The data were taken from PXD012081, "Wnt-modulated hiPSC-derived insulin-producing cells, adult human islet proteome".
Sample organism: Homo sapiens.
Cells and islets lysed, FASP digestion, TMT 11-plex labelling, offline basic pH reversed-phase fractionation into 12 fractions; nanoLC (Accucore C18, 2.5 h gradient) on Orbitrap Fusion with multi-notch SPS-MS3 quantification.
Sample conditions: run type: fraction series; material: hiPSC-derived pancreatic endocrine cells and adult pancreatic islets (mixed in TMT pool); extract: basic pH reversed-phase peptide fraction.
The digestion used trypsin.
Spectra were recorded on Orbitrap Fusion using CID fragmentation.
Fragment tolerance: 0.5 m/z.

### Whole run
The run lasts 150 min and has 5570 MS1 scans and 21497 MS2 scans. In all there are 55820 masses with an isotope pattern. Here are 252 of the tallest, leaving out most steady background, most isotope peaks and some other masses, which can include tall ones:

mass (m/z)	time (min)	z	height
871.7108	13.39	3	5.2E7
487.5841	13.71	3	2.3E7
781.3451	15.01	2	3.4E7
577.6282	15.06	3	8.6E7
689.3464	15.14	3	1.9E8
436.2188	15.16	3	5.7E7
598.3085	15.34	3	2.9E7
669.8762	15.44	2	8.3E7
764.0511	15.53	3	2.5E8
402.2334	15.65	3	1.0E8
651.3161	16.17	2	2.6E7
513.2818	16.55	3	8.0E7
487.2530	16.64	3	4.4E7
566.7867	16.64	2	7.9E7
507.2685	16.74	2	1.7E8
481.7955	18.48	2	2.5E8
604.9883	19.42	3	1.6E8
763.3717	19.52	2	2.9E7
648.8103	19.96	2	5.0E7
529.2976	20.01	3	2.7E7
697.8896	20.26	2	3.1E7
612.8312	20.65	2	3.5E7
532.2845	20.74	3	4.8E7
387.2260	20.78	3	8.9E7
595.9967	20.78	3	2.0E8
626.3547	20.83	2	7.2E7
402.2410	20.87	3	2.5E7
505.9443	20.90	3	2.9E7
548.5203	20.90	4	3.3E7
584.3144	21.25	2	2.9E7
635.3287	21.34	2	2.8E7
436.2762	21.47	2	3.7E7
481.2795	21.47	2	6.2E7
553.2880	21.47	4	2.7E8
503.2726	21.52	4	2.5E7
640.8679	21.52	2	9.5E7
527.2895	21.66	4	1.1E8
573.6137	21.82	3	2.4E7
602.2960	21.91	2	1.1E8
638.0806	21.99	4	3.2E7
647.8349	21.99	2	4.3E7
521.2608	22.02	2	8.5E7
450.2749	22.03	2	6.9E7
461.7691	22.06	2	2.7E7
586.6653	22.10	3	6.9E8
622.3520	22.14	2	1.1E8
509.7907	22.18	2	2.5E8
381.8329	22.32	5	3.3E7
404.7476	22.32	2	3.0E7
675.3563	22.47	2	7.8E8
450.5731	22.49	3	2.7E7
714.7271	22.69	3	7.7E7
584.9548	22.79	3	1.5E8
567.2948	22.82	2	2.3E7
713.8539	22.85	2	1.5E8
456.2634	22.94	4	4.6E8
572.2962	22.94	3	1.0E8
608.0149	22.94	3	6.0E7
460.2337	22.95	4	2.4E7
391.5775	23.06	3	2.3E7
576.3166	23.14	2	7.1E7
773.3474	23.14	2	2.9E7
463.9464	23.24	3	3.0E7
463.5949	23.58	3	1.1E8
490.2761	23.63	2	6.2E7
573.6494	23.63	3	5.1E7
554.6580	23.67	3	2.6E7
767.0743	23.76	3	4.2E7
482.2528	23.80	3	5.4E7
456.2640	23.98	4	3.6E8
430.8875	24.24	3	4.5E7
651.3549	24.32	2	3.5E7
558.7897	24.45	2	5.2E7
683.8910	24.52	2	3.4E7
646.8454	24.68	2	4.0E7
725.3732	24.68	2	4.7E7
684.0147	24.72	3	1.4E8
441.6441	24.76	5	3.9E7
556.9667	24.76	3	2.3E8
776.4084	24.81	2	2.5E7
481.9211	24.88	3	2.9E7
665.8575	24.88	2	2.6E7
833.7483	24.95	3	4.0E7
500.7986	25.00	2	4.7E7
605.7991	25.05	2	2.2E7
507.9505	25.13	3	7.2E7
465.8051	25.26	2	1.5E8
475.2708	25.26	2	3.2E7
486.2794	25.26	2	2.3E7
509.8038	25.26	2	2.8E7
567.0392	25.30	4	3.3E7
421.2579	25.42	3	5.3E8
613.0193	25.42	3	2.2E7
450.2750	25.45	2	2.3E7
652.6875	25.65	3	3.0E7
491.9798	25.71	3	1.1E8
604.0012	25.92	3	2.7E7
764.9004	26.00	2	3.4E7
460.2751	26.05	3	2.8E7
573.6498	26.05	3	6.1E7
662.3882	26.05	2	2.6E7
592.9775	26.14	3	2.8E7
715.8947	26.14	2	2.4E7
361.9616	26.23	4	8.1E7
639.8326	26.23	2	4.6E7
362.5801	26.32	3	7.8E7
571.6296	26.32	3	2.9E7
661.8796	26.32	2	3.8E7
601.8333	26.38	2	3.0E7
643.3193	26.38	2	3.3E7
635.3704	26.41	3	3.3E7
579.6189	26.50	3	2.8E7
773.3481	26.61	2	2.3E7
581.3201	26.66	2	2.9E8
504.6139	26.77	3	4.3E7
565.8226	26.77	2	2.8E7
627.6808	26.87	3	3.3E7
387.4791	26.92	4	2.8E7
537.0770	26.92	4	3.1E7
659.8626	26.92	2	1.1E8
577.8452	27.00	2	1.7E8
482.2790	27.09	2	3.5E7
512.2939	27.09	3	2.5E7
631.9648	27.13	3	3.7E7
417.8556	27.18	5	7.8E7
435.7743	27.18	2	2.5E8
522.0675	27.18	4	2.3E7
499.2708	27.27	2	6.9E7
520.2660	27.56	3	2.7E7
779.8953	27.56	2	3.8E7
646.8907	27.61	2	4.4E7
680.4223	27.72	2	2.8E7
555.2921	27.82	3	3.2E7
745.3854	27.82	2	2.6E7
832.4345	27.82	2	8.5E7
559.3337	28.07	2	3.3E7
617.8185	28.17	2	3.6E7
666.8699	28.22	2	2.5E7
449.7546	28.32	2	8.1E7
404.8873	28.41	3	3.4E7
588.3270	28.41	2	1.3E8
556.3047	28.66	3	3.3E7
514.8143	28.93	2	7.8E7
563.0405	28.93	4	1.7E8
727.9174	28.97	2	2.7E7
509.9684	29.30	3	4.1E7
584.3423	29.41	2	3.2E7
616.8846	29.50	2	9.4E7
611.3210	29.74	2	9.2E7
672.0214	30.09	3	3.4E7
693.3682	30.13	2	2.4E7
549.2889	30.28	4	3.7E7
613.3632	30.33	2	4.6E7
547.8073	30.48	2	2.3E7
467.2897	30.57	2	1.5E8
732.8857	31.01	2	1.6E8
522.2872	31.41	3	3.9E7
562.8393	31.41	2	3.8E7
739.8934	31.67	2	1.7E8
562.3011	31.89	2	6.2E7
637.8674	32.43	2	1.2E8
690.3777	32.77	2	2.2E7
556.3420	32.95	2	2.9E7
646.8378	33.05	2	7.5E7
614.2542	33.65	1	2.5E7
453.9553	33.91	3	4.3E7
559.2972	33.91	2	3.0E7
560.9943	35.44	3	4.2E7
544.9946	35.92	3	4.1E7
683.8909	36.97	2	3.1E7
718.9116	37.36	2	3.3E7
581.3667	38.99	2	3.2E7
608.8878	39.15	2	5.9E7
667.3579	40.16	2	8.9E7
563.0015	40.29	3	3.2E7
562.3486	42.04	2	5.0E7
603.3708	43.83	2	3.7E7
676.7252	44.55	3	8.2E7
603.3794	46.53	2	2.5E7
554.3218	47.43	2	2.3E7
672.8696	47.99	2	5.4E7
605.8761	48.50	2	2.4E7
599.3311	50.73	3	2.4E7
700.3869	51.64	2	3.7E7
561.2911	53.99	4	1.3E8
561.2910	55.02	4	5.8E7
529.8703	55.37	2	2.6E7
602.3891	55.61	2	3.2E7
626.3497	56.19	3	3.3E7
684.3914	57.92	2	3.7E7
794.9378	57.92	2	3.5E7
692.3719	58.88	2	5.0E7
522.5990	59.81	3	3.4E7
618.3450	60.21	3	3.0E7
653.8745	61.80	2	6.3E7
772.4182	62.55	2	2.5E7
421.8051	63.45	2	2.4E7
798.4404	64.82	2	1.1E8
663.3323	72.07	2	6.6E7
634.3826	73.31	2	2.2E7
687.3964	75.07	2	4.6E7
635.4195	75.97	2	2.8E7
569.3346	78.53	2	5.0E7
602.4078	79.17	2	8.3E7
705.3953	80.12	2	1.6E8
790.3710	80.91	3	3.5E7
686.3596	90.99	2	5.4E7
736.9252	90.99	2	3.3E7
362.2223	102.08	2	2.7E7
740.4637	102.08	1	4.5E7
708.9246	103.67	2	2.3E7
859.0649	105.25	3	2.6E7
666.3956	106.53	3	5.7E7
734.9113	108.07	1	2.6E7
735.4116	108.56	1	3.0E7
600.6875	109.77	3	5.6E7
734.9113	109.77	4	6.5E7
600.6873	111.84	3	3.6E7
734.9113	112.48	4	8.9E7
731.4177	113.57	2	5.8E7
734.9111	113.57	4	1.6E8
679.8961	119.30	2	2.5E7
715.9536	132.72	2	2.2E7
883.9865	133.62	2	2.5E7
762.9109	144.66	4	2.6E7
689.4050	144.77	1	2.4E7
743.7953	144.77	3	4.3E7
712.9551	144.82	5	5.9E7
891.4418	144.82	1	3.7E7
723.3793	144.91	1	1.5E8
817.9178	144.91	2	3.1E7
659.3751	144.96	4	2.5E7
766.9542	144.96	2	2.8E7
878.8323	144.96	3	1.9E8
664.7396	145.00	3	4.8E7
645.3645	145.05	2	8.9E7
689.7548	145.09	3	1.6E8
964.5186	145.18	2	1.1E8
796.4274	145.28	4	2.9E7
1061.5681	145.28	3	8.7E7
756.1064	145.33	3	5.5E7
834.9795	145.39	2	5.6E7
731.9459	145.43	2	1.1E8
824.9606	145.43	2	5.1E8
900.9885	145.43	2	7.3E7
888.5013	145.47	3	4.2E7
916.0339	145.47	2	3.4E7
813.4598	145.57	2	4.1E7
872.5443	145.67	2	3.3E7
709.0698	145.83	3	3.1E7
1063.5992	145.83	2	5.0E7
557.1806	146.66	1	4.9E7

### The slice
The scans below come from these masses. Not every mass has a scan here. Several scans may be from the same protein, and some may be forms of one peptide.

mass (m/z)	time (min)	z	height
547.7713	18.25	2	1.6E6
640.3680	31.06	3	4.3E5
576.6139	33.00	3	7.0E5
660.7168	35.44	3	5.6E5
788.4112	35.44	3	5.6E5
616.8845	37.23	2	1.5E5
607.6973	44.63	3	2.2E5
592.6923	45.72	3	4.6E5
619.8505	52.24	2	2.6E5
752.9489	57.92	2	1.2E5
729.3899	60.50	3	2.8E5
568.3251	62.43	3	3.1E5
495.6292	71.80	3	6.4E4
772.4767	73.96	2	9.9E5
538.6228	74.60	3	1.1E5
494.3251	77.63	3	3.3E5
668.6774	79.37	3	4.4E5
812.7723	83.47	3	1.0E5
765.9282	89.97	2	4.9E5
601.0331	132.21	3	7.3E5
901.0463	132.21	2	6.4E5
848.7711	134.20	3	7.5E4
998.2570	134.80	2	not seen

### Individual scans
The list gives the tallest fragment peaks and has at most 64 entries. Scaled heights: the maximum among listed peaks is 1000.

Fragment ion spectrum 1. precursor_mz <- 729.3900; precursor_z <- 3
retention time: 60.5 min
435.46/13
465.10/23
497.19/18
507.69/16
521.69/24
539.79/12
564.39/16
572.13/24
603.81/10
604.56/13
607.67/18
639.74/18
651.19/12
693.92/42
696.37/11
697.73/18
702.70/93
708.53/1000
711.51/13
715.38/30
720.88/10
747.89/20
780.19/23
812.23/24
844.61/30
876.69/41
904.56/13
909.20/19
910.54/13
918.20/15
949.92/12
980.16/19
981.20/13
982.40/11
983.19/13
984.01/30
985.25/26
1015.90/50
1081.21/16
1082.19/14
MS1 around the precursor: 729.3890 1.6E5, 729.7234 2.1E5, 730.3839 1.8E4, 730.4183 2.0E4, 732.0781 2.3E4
Leading candidate: (tmt)-K(tmt)M(ox)GSNLTASEEEFLR
How sure: 90%
From: Beta-catenin-interacting protein 1 (CTNNBIP1, Q9NSA3)
Fragment annotation: b12²⁺ = 876.69; b11²⁺ = 812.23

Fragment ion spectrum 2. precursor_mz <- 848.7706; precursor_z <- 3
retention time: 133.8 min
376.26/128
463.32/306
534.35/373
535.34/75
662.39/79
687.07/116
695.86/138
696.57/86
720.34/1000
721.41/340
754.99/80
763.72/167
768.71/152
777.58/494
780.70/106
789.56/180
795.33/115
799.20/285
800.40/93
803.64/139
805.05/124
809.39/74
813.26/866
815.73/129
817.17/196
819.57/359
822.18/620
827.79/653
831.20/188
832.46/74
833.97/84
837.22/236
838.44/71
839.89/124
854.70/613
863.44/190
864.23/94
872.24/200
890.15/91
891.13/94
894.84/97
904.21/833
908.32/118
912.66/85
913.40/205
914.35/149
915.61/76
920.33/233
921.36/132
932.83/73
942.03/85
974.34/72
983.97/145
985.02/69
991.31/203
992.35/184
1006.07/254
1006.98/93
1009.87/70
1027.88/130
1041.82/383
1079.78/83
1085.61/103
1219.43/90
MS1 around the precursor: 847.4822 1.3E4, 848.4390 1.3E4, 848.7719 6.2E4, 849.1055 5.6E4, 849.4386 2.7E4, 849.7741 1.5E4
Leading candidate: (tmt)-LFTAHN(deam)NM(ox)TNYATVWASK(tmt)
How sure: 55%
Other contenders: (tmt)-LFTAHNN(deam)M(ox)TNYATVWASK(tmt) 30%; (tmt)-LFTAHNNM(ox)TN(deam)YATVWASK(tmt) 15%
From: ATP-dependent RNA helicase A (DHX9, Q08211)
Fragment annotation, taking the likeliest candidate: y4 = 720.34; b12²⁺ = 813.26; b11²⁺ = 777.58; b16²⁺ = 1041.82; y3 = 534.35; y5 = 819.57; y4 13C = 721.41; y2 = 463.32; b5 = 799.20; b15²⁺ = 1006.07; y6 = 920.33; b14²⁺ = 913.40; y7 = 991.31; b13²⁺ = 863.44; b10²⁺ = 695.86; y6 13C = 921.36; y16²⁺ = 1027.88; y12²⁺ = 815.73; y1 = 376.26; b5 13C = 800.40; y14²⁺ = 942.03; b4 = 662.39; y3 13C = 535.34; y14-H2O²⁺ = 932.83; y7-NH3 = 974.34

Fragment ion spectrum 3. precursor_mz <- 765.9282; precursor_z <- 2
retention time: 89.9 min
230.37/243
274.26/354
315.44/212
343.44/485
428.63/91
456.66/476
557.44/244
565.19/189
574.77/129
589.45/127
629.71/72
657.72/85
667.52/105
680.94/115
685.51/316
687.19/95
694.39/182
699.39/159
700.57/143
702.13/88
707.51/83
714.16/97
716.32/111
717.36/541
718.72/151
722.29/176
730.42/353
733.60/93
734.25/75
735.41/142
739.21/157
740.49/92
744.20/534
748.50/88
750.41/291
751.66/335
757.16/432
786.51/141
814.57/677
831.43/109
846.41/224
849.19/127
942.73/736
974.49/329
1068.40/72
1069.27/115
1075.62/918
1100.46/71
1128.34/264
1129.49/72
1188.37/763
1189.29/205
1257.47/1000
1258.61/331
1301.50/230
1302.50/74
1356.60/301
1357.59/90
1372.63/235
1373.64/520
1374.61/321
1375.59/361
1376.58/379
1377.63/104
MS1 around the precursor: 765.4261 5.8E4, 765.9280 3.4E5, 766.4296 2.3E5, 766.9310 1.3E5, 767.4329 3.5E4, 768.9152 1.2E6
Leading candidate: (tmt)-LLTQEQWEVR
How sure: 99%
From: TATA-binding protein-associated factor 172 (BTAF1, O14981)
Fragment annotation: y8 = 1075.62; y9 = 1188.37; b6 = 942.73; b5 = 814.57; y5 = 717.36; b1 = 343.44; parent-H2O²⁺ = 757.16; y2 = 274.26; y7 = 974.49; b4 = 685.51; b9 = 1356.60; b3 = 557.44; y6 = 846.41; a1 = 315.44; y9 13C = 1189.29; y5-H2O = 699.39; a5 = 786.51; y4 = 589.45; b4-H2O = 667.52; b9 13C = 1357.59

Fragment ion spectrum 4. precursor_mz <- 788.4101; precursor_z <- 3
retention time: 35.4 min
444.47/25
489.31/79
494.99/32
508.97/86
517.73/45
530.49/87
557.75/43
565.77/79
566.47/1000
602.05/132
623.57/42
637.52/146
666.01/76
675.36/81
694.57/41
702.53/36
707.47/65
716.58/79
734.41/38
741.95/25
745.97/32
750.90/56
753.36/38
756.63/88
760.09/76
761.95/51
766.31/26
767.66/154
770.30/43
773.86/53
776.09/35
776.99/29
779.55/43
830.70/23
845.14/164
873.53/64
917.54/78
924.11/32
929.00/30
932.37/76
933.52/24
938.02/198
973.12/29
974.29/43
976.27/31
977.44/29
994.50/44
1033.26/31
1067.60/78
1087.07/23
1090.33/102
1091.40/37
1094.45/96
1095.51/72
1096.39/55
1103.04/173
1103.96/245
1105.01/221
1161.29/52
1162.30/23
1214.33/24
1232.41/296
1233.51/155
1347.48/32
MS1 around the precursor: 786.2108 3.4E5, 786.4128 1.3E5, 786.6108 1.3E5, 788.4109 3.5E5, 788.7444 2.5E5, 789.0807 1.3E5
Leading candidate: (tmt)-GNEK(tmt)EDAAGTSGLGELNSR
How sure: 99%
From: G patch domain-containing protein 4 (GPATCH4, Q5T3I0)
Fragment annotation: b6²⁺ = 566.47; y13 = 1232.41; b15²⁺ = 938.02; b13²⁺ or y8 = 845.14; y13 13C = 1233.51; b8²⁺ = 637.52; b7²⁺ = 602.05; y11 = 1090.33; b5²⁺ = 508.97; y6 = 675.36; y4 = 489.31; y16²⁺ = 917.54; y9 = 932.37; b14²⁺ = 873.53; b16²⁺ = 994.50; y7-H2O = 770.30; y11 13C = 1091.40; y14 = 1347.48; y9 13C = 933.52

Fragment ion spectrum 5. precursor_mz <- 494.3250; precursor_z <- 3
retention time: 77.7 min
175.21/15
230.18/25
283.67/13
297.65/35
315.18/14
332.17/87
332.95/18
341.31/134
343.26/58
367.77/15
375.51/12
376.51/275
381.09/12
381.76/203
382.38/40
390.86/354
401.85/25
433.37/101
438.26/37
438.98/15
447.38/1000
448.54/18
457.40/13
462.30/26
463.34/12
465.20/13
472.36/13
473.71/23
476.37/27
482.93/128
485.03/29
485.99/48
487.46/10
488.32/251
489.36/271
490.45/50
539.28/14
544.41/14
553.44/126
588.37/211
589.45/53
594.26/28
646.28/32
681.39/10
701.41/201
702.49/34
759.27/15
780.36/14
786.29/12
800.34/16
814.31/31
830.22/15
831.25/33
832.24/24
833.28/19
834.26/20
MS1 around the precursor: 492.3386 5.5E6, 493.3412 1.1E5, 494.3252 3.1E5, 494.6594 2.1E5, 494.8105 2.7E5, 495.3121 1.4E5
Leading candidate: (tmt)-NLHSVLVIK(tmt)
How sure: 99%
From: Ran-binding protein 6 (RANBP6, O60518)
Fragment annotation: b6²⁺ = 447.38; b5²⁺ = 390.86; y1 = 376.51; y2 = 489.36; y3 = 588.37; b5-H2O²⁺ = 381.76; y4 = 701.41; b4²⁺ = 341.31; b8²⁺ = 553.44; b4-H2O²⁺ = 332.17; y3 13C = 589.45; y2 13C = 490.45; b6-H2O²⁺ = 438.26; b3²⁺ = 297.65; y4 13C = 702.49; b3 = 594.26

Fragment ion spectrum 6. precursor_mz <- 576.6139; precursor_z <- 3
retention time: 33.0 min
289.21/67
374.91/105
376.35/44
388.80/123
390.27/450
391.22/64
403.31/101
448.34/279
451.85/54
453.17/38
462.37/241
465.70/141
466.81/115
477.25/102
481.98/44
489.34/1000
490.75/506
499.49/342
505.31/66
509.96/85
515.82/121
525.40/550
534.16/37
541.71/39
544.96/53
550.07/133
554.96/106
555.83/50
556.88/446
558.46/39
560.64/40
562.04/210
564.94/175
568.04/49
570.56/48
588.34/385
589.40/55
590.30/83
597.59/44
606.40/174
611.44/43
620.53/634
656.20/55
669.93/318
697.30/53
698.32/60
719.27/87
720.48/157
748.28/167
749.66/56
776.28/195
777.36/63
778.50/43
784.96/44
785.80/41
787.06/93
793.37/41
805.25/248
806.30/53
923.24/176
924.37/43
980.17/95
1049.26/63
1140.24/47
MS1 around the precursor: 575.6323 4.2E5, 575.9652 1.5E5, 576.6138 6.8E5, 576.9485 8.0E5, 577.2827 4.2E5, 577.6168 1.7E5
Leading candidate: unassigned

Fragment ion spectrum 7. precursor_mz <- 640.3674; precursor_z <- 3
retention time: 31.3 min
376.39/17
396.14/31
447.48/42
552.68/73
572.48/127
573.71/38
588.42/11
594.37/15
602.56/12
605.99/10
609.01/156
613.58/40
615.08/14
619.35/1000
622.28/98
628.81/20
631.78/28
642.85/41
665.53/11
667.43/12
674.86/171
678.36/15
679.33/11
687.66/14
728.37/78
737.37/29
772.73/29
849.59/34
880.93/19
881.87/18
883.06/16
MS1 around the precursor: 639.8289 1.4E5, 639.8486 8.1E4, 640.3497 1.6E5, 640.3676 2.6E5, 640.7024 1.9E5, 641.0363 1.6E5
Leading candidate: (tmt)-NLDPM(ox)PSEGK(tmt)K(tmt)
How sure: 90%
From: Glucose-6-phosphate exchanger SLC37A4 (SLC37A4, O43826)
Fragment annotation: y8²⁺ = 674.86; b3 = 572.48; y6²⁺ = 552.68

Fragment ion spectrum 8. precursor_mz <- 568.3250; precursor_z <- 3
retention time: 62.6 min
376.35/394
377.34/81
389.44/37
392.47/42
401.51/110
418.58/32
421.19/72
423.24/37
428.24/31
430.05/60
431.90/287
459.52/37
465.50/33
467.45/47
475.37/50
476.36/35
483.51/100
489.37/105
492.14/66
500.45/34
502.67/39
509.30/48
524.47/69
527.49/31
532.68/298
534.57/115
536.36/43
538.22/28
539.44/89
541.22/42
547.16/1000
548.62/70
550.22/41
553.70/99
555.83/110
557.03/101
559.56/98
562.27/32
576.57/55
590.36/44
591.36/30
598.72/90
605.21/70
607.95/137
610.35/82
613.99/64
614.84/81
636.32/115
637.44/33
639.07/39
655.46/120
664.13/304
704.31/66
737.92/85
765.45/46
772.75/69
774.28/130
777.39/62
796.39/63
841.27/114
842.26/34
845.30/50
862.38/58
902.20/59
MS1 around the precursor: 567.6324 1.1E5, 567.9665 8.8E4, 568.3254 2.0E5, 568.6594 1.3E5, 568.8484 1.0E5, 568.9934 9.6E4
Leading candidate: (tmt)-M(ox)VVEHPEFLK(tmt)
How sure: 99%
From: Gelsolin (GSN, P06396)
Fragment annotation: a3 = 547.16; y1 = 376.35; y9²⁺ = 664.13; y5²⁺ = 431.90; b8²⁺ = 607.95; b7²⁺ = 534.57; y3 = 636.32; b5 = 841.27; y2 = 489.37; y8²⁺ = 614.84; b4 = 704.31; y4 = 765.45; b5 13C = 842.26; y3 13C = 637.44

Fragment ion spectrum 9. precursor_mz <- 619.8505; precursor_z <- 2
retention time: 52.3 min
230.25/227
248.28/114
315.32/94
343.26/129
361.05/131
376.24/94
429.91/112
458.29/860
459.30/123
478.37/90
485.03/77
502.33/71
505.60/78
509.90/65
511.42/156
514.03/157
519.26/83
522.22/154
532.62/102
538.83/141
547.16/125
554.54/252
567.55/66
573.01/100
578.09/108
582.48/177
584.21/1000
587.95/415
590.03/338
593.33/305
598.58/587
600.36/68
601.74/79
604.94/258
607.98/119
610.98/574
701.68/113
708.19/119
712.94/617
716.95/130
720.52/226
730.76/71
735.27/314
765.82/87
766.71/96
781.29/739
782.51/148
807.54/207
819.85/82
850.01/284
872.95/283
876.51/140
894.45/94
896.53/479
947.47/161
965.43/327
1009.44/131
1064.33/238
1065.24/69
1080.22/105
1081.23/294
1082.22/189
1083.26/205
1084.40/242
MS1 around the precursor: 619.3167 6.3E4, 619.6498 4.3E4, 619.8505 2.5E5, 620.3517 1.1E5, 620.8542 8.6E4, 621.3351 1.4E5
Leading candidate: (tmt)-IDYVSSAVR
How sure: 99%
From: GTP-binding protein 8 (GTPBP8, Q8N3Z3)
Fragment annotation: b2 = 458.29; y7 = 781.29; parent-H2O²⁺ = 610.98; y8 = 896.53; b7 = 965.43; a3 = 593.33; b4 = 720.52; b5 = 807.54; b7-H2O = 947.47; b6-H2O = 876.51; b1 = 343.26; b2 13C = 459.30; a1 = 315.32; b6 = 894.45; y5 = 519.26; y5-NH3 = 502.33; y6-H2O = 600.36

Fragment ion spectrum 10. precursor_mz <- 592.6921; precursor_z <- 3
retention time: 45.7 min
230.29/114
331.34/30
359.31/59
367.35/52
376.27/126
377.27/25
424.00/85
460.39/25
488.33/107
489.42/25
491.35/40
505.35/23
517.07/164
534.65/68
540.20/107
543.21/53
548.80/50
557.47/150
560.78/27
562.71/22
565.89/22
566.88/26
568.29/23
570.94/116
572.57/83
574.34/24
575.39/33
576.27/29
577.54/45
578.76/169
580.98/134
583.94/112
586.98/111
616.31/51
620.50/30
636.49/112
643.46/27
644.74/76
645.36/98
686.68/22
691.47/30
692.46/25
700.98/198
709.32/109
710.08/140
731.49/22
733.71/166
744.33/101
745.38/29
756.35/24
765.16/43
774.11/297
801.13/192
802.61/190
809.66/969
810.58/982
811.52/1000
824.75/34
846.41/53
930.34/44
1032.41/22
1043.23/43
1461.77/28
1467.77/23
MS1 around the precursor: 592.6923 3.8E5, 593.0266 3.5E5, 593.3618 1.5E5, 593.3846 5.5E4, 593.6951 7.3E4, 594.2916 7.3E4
Leading candidate: (tmt)-EEQQWIK(tmt)K(tmt)
How sure: 99%
From: Collectin-12 (COLEC12, Q5KU26)
Fragment annotation: y2 = 733.71; y4²⁺ = 517.07; y5²⁺ = 580.98; y1 = 376.27; parent-H2O³⁺ = 586.98; y7²⁺ = 709.32; b2 = 488.33; b4 = 744.33; y6²⁺ = 645.36; y3²⁺ = 424.00; y2²⁺ = 367.35; b3 = 616.31; b5 = 930.34; a1 = 331.34; b4 13C = 745.38; y1 13C = 377.27; b2 13C = 489.42; a2 = 460.39

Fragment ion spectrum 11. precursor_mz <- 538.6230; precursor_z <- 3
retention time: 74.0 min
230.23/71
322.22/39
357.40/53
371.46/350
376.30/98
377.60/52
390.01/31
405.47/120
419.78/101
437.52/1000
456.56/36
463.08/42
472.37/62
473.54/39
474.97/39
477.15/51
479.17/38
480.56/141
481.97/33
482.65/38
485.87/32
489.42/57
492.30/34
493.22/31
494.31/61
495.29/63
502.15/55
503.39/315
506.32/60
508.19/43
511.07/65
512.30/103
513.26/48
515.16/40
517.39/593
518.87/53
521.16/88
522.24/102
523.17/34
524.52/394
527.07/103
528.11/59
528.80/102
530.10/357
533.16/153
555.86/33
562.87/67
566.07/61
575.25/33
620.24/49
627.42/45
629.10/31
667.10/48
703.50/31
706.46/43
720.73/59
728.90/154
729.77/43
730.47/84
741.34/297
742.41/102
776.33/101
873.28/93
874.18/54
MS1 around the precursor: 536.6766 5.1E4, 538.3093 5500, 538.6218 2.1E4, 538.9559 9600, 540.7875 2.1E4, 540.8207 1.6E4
Leading candidate: (tmt)-IHFNPPLPM(ox)M(ox)R
How sure: 85%
Other contenders: none of these 15%
From: Amine oxidase [flavin-containing] B (MAOB, P27338)
Fragment annotation: y7²⁺ = 437.52; b7²⁺ = 524.52; b4²⁺ = 371.46; b4 = 741.34; b4 13C = 742.41; b5²⁺ = 419.78; y6 = 776.33; y7 = 873.28; y8²⁺ = 494.31; y4 = 566.07; y7 13C = 874.18; b3 = 627.42; y2 = 322.22

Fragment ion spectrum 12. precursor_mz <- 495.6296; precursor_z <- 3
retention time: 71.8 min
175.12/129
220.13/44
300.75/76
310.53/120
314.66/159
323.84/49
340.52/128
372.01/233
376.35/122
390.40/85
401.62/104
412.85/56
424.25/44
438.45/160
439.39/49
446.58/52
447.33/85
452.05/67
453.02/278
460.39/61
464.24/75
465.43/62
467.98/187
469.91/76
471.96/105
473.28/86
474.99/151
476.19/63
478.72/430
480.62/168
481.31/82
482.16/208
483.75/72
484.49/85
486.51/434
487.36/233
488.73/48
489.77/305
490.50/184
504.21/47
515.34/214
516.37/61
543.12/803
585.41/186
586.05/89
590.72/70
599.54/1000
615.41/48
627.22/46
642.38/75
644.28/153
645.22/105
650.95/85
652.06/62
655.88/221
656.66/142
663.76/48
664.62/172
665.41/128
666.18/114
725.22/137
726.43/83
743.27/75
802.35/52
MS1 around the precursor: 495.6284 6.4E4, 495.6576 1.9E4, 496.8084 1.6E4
Leading candidate: (tmt)-RLENVENLLR
How sure: 99%
From: Zinc finger protein 212 (ZNF212, Q9UDV6) (or a close relative)
Fragment annotation: b8²⁺ = 599.54; b7²⁺ = 543.12; parent-H2O³⁺ = 489.77; b4²⁺ or y6²⁺ = 372.01; b9²⁺ = 655.88; y4 = 515.34; y5 = 644.28; y1 = 175.12; b2-H2O = 481.31; y4 13C = 516.37

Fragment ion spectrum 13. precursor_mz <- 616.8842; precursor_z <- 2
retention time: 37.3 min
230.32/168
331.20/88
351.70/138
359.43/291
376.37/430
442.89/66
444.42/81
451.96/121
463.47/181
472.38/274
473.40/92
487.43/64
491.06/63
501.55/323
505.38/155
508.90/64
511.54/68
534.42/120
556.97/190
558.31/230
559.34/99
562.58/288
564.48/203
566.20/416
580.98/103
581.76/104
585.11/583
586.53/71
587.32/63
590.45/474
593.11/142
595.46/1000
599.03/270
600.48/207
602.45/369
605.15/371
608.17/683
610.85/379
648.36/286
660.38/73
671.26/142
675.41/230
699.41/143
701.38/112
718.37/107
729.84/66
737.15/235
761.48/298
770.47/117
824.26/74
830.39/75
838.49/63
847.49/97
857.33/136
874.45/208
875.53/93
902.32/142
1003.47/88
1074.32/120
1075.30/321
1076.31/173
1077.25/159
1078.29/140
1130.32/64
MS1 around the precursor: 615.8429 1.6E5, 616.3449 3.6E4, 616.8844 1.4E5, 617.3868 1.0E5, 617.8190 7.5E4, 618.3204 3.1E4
Leading candidate: (tmt)-EIINASK(tmt)
How sure: 99%
From: DNA-directed RNA polymerase III subunit RPC1 (POLR3A, O14802)
Fragment annotation: parent-H2O²⁺ = 608.17; y1 = 376.37; y5 = 761.48; b1 or y1-NH3 = 359.43; y4 = 648.36; b2 = 472.38; y6 = 874.45; y2 = 463.47; b4 = 699.41; y3 = 534.42; b5 = 770.47; y6 13C = 875.53; b2 13C = 473.40; a1 = 331.20; a2 = 444.42

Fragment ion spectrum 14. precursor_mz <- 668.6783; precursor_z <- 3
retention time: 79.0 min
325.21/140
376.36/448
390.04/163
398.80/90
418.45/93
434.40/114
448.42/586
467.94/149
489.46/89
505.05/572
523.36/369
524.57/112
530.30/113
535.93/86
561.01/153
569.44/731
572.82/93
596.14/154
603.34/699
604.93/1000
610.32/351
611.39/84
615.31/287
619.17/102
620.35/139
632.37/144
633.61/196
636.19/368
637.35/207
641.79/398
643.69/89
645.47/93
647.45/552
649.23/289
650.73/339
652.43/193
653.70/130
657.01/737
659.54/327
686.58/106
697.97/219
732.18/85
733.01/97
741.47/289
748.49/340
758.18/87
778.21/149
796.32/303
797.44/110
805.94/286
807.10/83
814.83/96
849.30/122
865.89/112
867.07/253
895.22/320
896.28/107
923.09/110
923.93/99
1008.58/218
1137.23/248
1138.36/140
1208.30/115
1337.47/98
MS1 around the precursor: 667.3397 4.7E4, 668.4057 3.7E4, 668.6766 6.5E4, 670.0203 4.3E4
Leading candidate: (tmt)-YNLQM(ox)LEAEGSM(ox)K(tmt)
How sure: 99%
From: FAD synthase (FLAD1, Q8NFF5)
Fragment annotation: b8²⁺ = 604.93; b7²⁺ = 569.44; b3-NH3 = 603.34; b5²⁺ = 448.42; b6²⁺ = 505.05; y1 = 376.36; y2 = 523.36; y3 = 610.32; b4 = 748.49; b5 = 895.22; y5 = 796.32; b11²⁺ = 741.47; b10²⁺ = 697.97; b6 = 1008.58; b3 = 620.35; y6²⁺ = 434.40; y5 13C = 797.44; b5 13C = 896.28; b9 = 1337.47; b12²⁺ = 814.83; y5²⁺ = 398.80; y3 13C = 611.39

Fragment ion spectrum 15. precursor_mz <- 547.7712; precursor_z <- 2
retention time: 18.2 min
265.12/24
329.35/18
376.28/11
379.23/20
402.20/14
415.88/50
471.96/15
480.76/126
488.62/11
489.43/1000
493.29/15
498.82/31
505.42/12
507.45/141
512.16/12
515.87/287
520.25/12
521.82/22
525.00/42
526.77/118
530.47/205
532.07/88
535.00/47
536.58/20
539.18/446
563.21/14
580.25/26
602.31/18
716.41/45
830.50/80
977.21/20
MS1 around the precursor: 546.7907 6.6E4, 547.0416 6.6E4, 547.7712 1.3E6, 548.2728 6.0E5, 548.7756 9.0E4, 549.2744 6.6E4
Leading candidate: (tmt)-VGESNNM(ox)V
How sure: 99%
From: Vesicle transport protein GOT1B (GOLT1B, Q9Y3E0)
Fragment annotation: parent-H2O²⁺ = 539.18; b6 = 830.50; b5 = 716.41; y5 = 580.25; y2 = 265.12; y3 = 379.23; b4 = 602.31

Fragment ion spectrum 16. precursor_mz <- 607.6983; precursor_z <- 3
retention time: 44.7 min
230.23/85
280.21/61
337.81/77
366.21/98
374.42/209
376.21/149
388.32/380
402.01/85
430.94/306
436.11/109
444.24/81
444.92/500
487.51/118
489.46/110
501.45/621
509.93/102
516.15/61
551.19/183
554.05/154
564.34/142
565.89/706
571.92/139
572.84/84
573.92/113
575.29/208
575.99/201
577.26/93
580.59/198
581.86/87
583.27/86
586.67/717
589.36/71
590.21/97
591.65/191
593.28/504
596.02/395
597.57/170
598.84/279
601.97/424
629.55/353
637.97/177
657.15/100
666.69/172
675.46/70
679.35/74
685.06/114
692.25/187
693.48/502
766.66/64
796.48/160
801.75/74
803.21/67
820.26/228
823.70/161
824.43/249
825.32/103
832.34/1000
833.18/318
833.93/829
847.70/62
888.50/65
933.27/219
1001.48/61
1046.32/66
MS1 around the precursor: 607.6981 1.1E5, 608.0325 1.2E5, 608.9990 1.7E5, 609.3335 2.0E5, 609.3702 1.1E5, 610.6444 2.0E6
Leading candidate: (tmt)-K(tmt)STILQQQFNR
How sure: 99%
From: Talin-2 (TLN2, Q9Y4G6)
Fragment annotation: b5²⁺ = 501.45; b8²⁺ = 693.48; b4²⁺ = 444.92; parent-H2O³⁺ = 601.97; b3²⁺ = 388.32; b7²⁺ = 629.55; y6 = 820.26; y7 = 933.27; y5 = 692.25; y4 = 564.34; y3 = 436.11; y6-NH3 = 803.21; y8 = 1046.32; b4 = 888.50; b9²⁺ = 766.66; b5 = 1001.48

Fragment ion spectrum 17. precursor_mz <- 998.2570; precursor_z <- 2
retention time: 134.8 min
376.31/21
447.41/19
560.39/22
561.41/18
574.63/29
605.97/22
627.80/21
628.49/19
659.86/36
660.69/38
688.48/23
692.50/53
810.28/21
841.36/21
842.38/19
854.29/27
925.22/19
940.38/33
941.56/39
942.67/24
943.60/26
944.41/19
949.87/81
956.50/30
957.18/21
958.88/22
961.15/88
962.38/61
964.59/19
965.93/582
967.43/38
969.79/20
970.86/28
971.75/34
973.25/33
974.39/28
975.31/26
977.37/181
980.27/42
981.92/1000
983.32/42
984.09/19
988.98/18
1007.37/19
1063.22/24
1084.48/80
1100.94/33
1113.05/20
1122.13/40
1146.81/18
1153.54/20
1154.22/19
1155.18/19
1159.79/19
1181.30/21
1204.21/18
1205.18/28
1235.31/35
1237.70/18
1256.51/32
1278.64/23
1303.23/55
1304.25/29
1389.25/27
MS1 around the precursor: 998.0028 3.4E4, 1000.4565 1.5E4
Leading candidate: unknown

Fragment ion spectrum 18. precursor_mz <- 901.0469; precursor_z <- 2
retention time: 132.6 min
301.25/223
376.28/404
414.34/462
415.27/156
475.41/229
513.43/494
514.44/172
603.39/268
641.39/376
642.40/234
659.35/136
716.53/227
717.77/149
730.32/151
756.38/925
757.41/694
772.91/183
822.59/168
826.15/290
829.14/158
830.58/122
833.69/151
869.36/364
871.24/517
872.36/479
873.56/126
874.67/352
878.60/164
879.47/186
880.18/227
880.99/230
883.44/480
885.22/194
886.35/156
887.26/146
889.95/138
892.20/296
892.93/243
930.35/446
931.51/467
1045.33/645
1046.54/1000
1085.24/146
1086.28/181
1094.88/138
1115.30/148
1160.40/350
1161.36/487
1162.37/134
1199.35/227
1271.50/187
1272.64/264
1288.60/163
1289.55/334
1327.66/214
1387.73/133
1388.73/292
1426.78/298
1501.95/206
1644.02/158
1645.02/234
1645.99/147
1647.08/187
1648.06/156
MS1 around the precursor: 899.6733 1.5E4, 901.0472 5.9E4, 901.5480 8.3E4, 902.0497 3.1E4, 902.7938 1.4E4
Leading candidate: (tmt)-ALVQN(deam)DTLLQVK(tmt)
How sure: 98%
From: Histone H1.10 (H1-10, Q92522)
Fragment annotation: b5 = 756.38; y7 = 1045.33; b6 = 871.24; b3 = 513.43; b2 = 414.34; y6 = 930.35; y1 = 376.28; b4 = 641.39; y8 = 1160.40; parent-H2O²⁺ = 892.20; y3 = 603.39; y2 = 475.41; y4 = 716.53; b1 = 301.25; b3 13C = 514.44; y9 = 1288.60; b2 13C = 415.27; y10 = 1387.73

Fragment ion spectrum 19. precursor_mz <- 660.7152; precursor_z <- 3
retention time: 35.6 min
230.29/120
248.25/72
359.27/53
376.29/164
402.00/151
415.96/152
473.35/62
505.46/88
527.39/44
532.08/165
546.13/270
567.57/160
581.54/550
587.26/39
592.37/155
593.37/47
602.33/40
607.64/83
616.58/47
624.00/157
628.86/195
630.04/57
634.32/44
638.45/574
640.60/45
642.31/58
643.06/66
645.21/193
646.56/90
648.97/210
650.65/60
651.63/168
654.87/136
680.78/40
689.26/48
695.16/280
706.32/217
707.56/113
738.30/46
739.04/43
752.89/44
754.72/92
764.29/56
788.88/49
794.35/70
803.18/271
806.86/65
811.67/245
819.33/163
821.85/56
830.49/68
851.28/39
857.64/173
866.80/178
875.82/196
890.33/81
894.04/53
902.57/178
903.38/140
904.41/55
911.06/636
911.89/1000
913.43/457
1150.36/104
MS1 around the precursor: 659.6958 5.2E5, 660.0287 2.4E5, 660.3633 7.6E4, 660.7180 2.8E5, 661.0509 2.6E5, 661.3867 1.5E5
Leading candidate: (tmt)-ENK(tmt)PYALNSEK(tmt)
How sure: 99%
From: Secretogranin-2 (SCG2, P13521)
Fragment annotation: b6²⁺ = 581.54; b8²⁺ = 695.16; b5²⁺ = 546.13; y10²⁺ = 811.67; y4 = 706.32; b7-H2O²⁺ = 628.86; y1 = 376.29; y5 = 819.33; y3 = 592.37; b3²⁺ = 415.96; parent-H2O³⁺ = 654.87; y9²⁺ = 754.72; y2 = 505.46; y6 = 890.33; b3 = 830.49; b2 = 473.35; y4-NH3 = 689.26; y3 13C = 593.37; b9²⁺ = 738.30; y7²⁺ = 527.39

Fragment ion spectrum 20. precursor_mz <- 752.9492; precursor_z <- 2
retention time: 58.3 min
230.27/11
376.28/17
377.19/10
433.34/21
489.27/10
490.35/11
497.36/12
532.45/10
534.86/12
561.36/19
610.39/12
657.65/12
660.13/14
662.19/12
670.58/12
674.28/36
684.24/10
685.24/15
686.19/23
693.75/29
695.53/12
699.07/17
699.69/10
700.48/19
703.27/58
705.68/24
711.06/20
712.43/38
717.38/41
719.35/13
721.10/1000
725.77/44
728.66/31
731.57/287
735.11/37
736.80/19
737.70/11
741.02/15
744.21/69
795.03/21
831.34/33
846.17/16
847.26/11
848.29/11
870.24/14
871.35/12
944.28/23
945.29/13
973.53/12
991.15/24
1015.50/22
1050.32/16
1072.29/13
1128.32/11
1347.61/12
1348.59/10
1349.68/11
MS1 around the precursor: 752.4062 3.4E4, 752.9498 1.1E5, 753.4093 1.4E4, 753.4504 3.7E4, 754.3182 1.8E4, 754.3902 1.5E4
Leading candidate: (tmt)-M(ox)LALGNQVGK(tmt)
How sure: 99%
From: Polycomb protein EED (EED, O75530)
Fragment annotation: b5 = 731.57; a5 = 703.27; b4 = 674.28; y6 = 831.34; y8 = 1015.50; y2 = 433.34

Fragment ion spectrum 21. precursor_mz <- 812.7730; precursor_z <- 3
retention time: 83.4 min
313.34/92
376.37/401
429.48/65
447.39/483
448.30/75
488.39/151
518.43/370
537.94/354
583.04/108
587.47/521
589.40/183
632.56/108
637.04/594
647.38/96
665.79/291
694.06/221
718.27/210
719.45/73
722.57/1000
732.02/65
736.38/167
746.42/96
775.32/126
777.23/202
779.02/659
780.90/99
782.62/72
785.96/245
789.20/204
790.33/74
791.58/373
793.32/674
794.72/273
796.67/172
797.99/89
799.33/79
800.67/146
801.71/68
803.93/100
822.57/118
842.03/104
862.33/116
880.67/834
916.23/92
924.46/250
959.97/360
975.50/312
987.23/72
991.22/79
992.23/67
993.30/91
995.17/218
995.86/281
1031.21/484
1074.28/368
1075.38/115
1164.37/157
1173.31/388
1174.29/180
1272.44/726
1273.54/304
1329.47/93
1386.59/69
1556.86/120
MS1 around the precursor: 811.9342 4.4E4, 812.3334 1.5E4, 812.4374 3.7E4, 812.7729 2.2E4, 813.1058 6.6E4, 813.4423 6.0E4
Leading candidate: (ac)-SNK(tmt)C(cam)DVVVVGGGISGM(ox)AAAK(tmt)
How sure: 99%
From: Amine oxidase [flavin-containing] B (MAOB, P27338)
Fragment annotation: b12²⁺ = 722.57; y7 = 880.67; y6 = 793.32; b13²⁺ = 779.02; b9²⁺ = 637.04; b8²⁺ = 587.47; b19²⁺ = 1031.21; y2 = 447.39; y1 = 376.37; y3 = 518.43; b17²⁺ = 959.97; b7²⁺ = 537.94; b6 = 975.50; b10²⁺ = 665.79; b18²⁺ = 995.86; b16²⁺ = 924.46; b11²⁺ = 694.06; y4 = 589.40; y5 = 736.38; b6²⁺ = 488.39; y6-H2O = 775.32; b13 = 1556.86; b14²⁺ = 822.57; y11²⁺ = 583.04; y12²⁺ = 632.56; b15-H2O²⁺ = 842.03; y15²⁺ = 780.90; y2 13C = 448.30; b11 = 1386.59; y2-H2O = 429.48

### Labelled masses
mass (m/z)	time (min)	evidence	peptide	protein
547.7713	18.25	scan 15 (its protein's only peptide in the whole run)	(tmt)-VGESNNM(ox)V	GOLT1B (rests on one peptide)
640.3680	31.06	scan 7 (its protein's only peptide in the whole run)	(tmt)-NLDPM(ox)PSEGK(tmt)K(tmt)	SLC37A4 (rests on one peptide)
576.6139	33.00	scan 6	unknown	-
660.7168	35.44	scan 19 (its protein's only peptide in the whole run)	(tmt)-ENK(tmt)PYALNSEK(tmt)	SCG2 (rests on one peptide)
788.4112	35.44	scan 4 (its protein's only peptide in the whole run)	(tmt)-GNEK(tmt)EDAAGTSGLGELNSR	GPATCH4 (rests on one peptide)
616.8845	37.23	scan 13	(tmt)-EIINASK(tmt)	POLR3A
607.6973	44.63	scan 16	(tmt)-K(tmt)STILQQQFNR	TLN2
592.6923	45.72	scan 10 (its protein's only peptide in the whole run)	(tmt)-EEQQWIK(tmt)K(tmt)	COLEC12 (rests on one peptide)
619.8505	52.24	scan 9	(tmt)-IDYVSSAVR	GTPBP8
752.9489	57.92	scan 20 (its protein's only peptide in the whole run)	(tmt)-M(ox)LALGNQVGK(tmt)	EED (rests on one peptide)
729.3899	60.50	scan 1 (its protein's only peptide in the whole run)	(tmt)-K(tmt)M(ox)GSNLTASEEEFLR	CTNNBIP1 (rests on one peptide)
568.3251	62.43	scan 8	(tmt)-M(ox)VVEHPEFLK(tmt)	GSN
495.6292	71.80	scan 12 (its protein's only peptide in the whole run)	(tmt)-RLENVENLLR	ZNF212 (or a close relative) (rests on one peptide)
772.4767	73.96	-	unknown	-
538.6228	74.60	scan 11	(tmt)-IHFNPPLPM(ox)M(ox)R	MAOB
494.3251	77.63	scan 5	(tmt)-NLHSVLVIK(tmt)	RANBP6
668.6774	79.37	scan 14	(tmt)-YNLQM(ox)LEAEGSM(ox)K(tmt)	FLAD1
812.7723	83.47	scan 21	(ac)-SNK(tmt)C(cam)DVVVVGGGISGM(ox)AAAK(tmt)	MAOB
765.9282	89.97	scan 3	(tmt)-LLTQEQWEVR	BTAF1
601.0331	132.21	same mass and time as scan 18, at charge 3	(tmt)-ALVQN(deam)DTLLQVK(tmt)	H1-10
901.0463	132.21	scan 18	(tmt)-ALVQN(deam)DTLLQVK(tmt)	H1-10
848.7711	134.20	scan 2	(tmt)-LFTAHN(deam)NM(ox)TNYATVWASK(tmt) (site uncertain)	DHX9
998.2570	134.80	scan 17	unknown	-

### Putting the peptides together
- Scans 11 and 21: 2 peptides of Amine oxidase [flavin-containing] B (MAOB, P27338). These scans cover residues 2-21 and 272-282 of its 520 residues.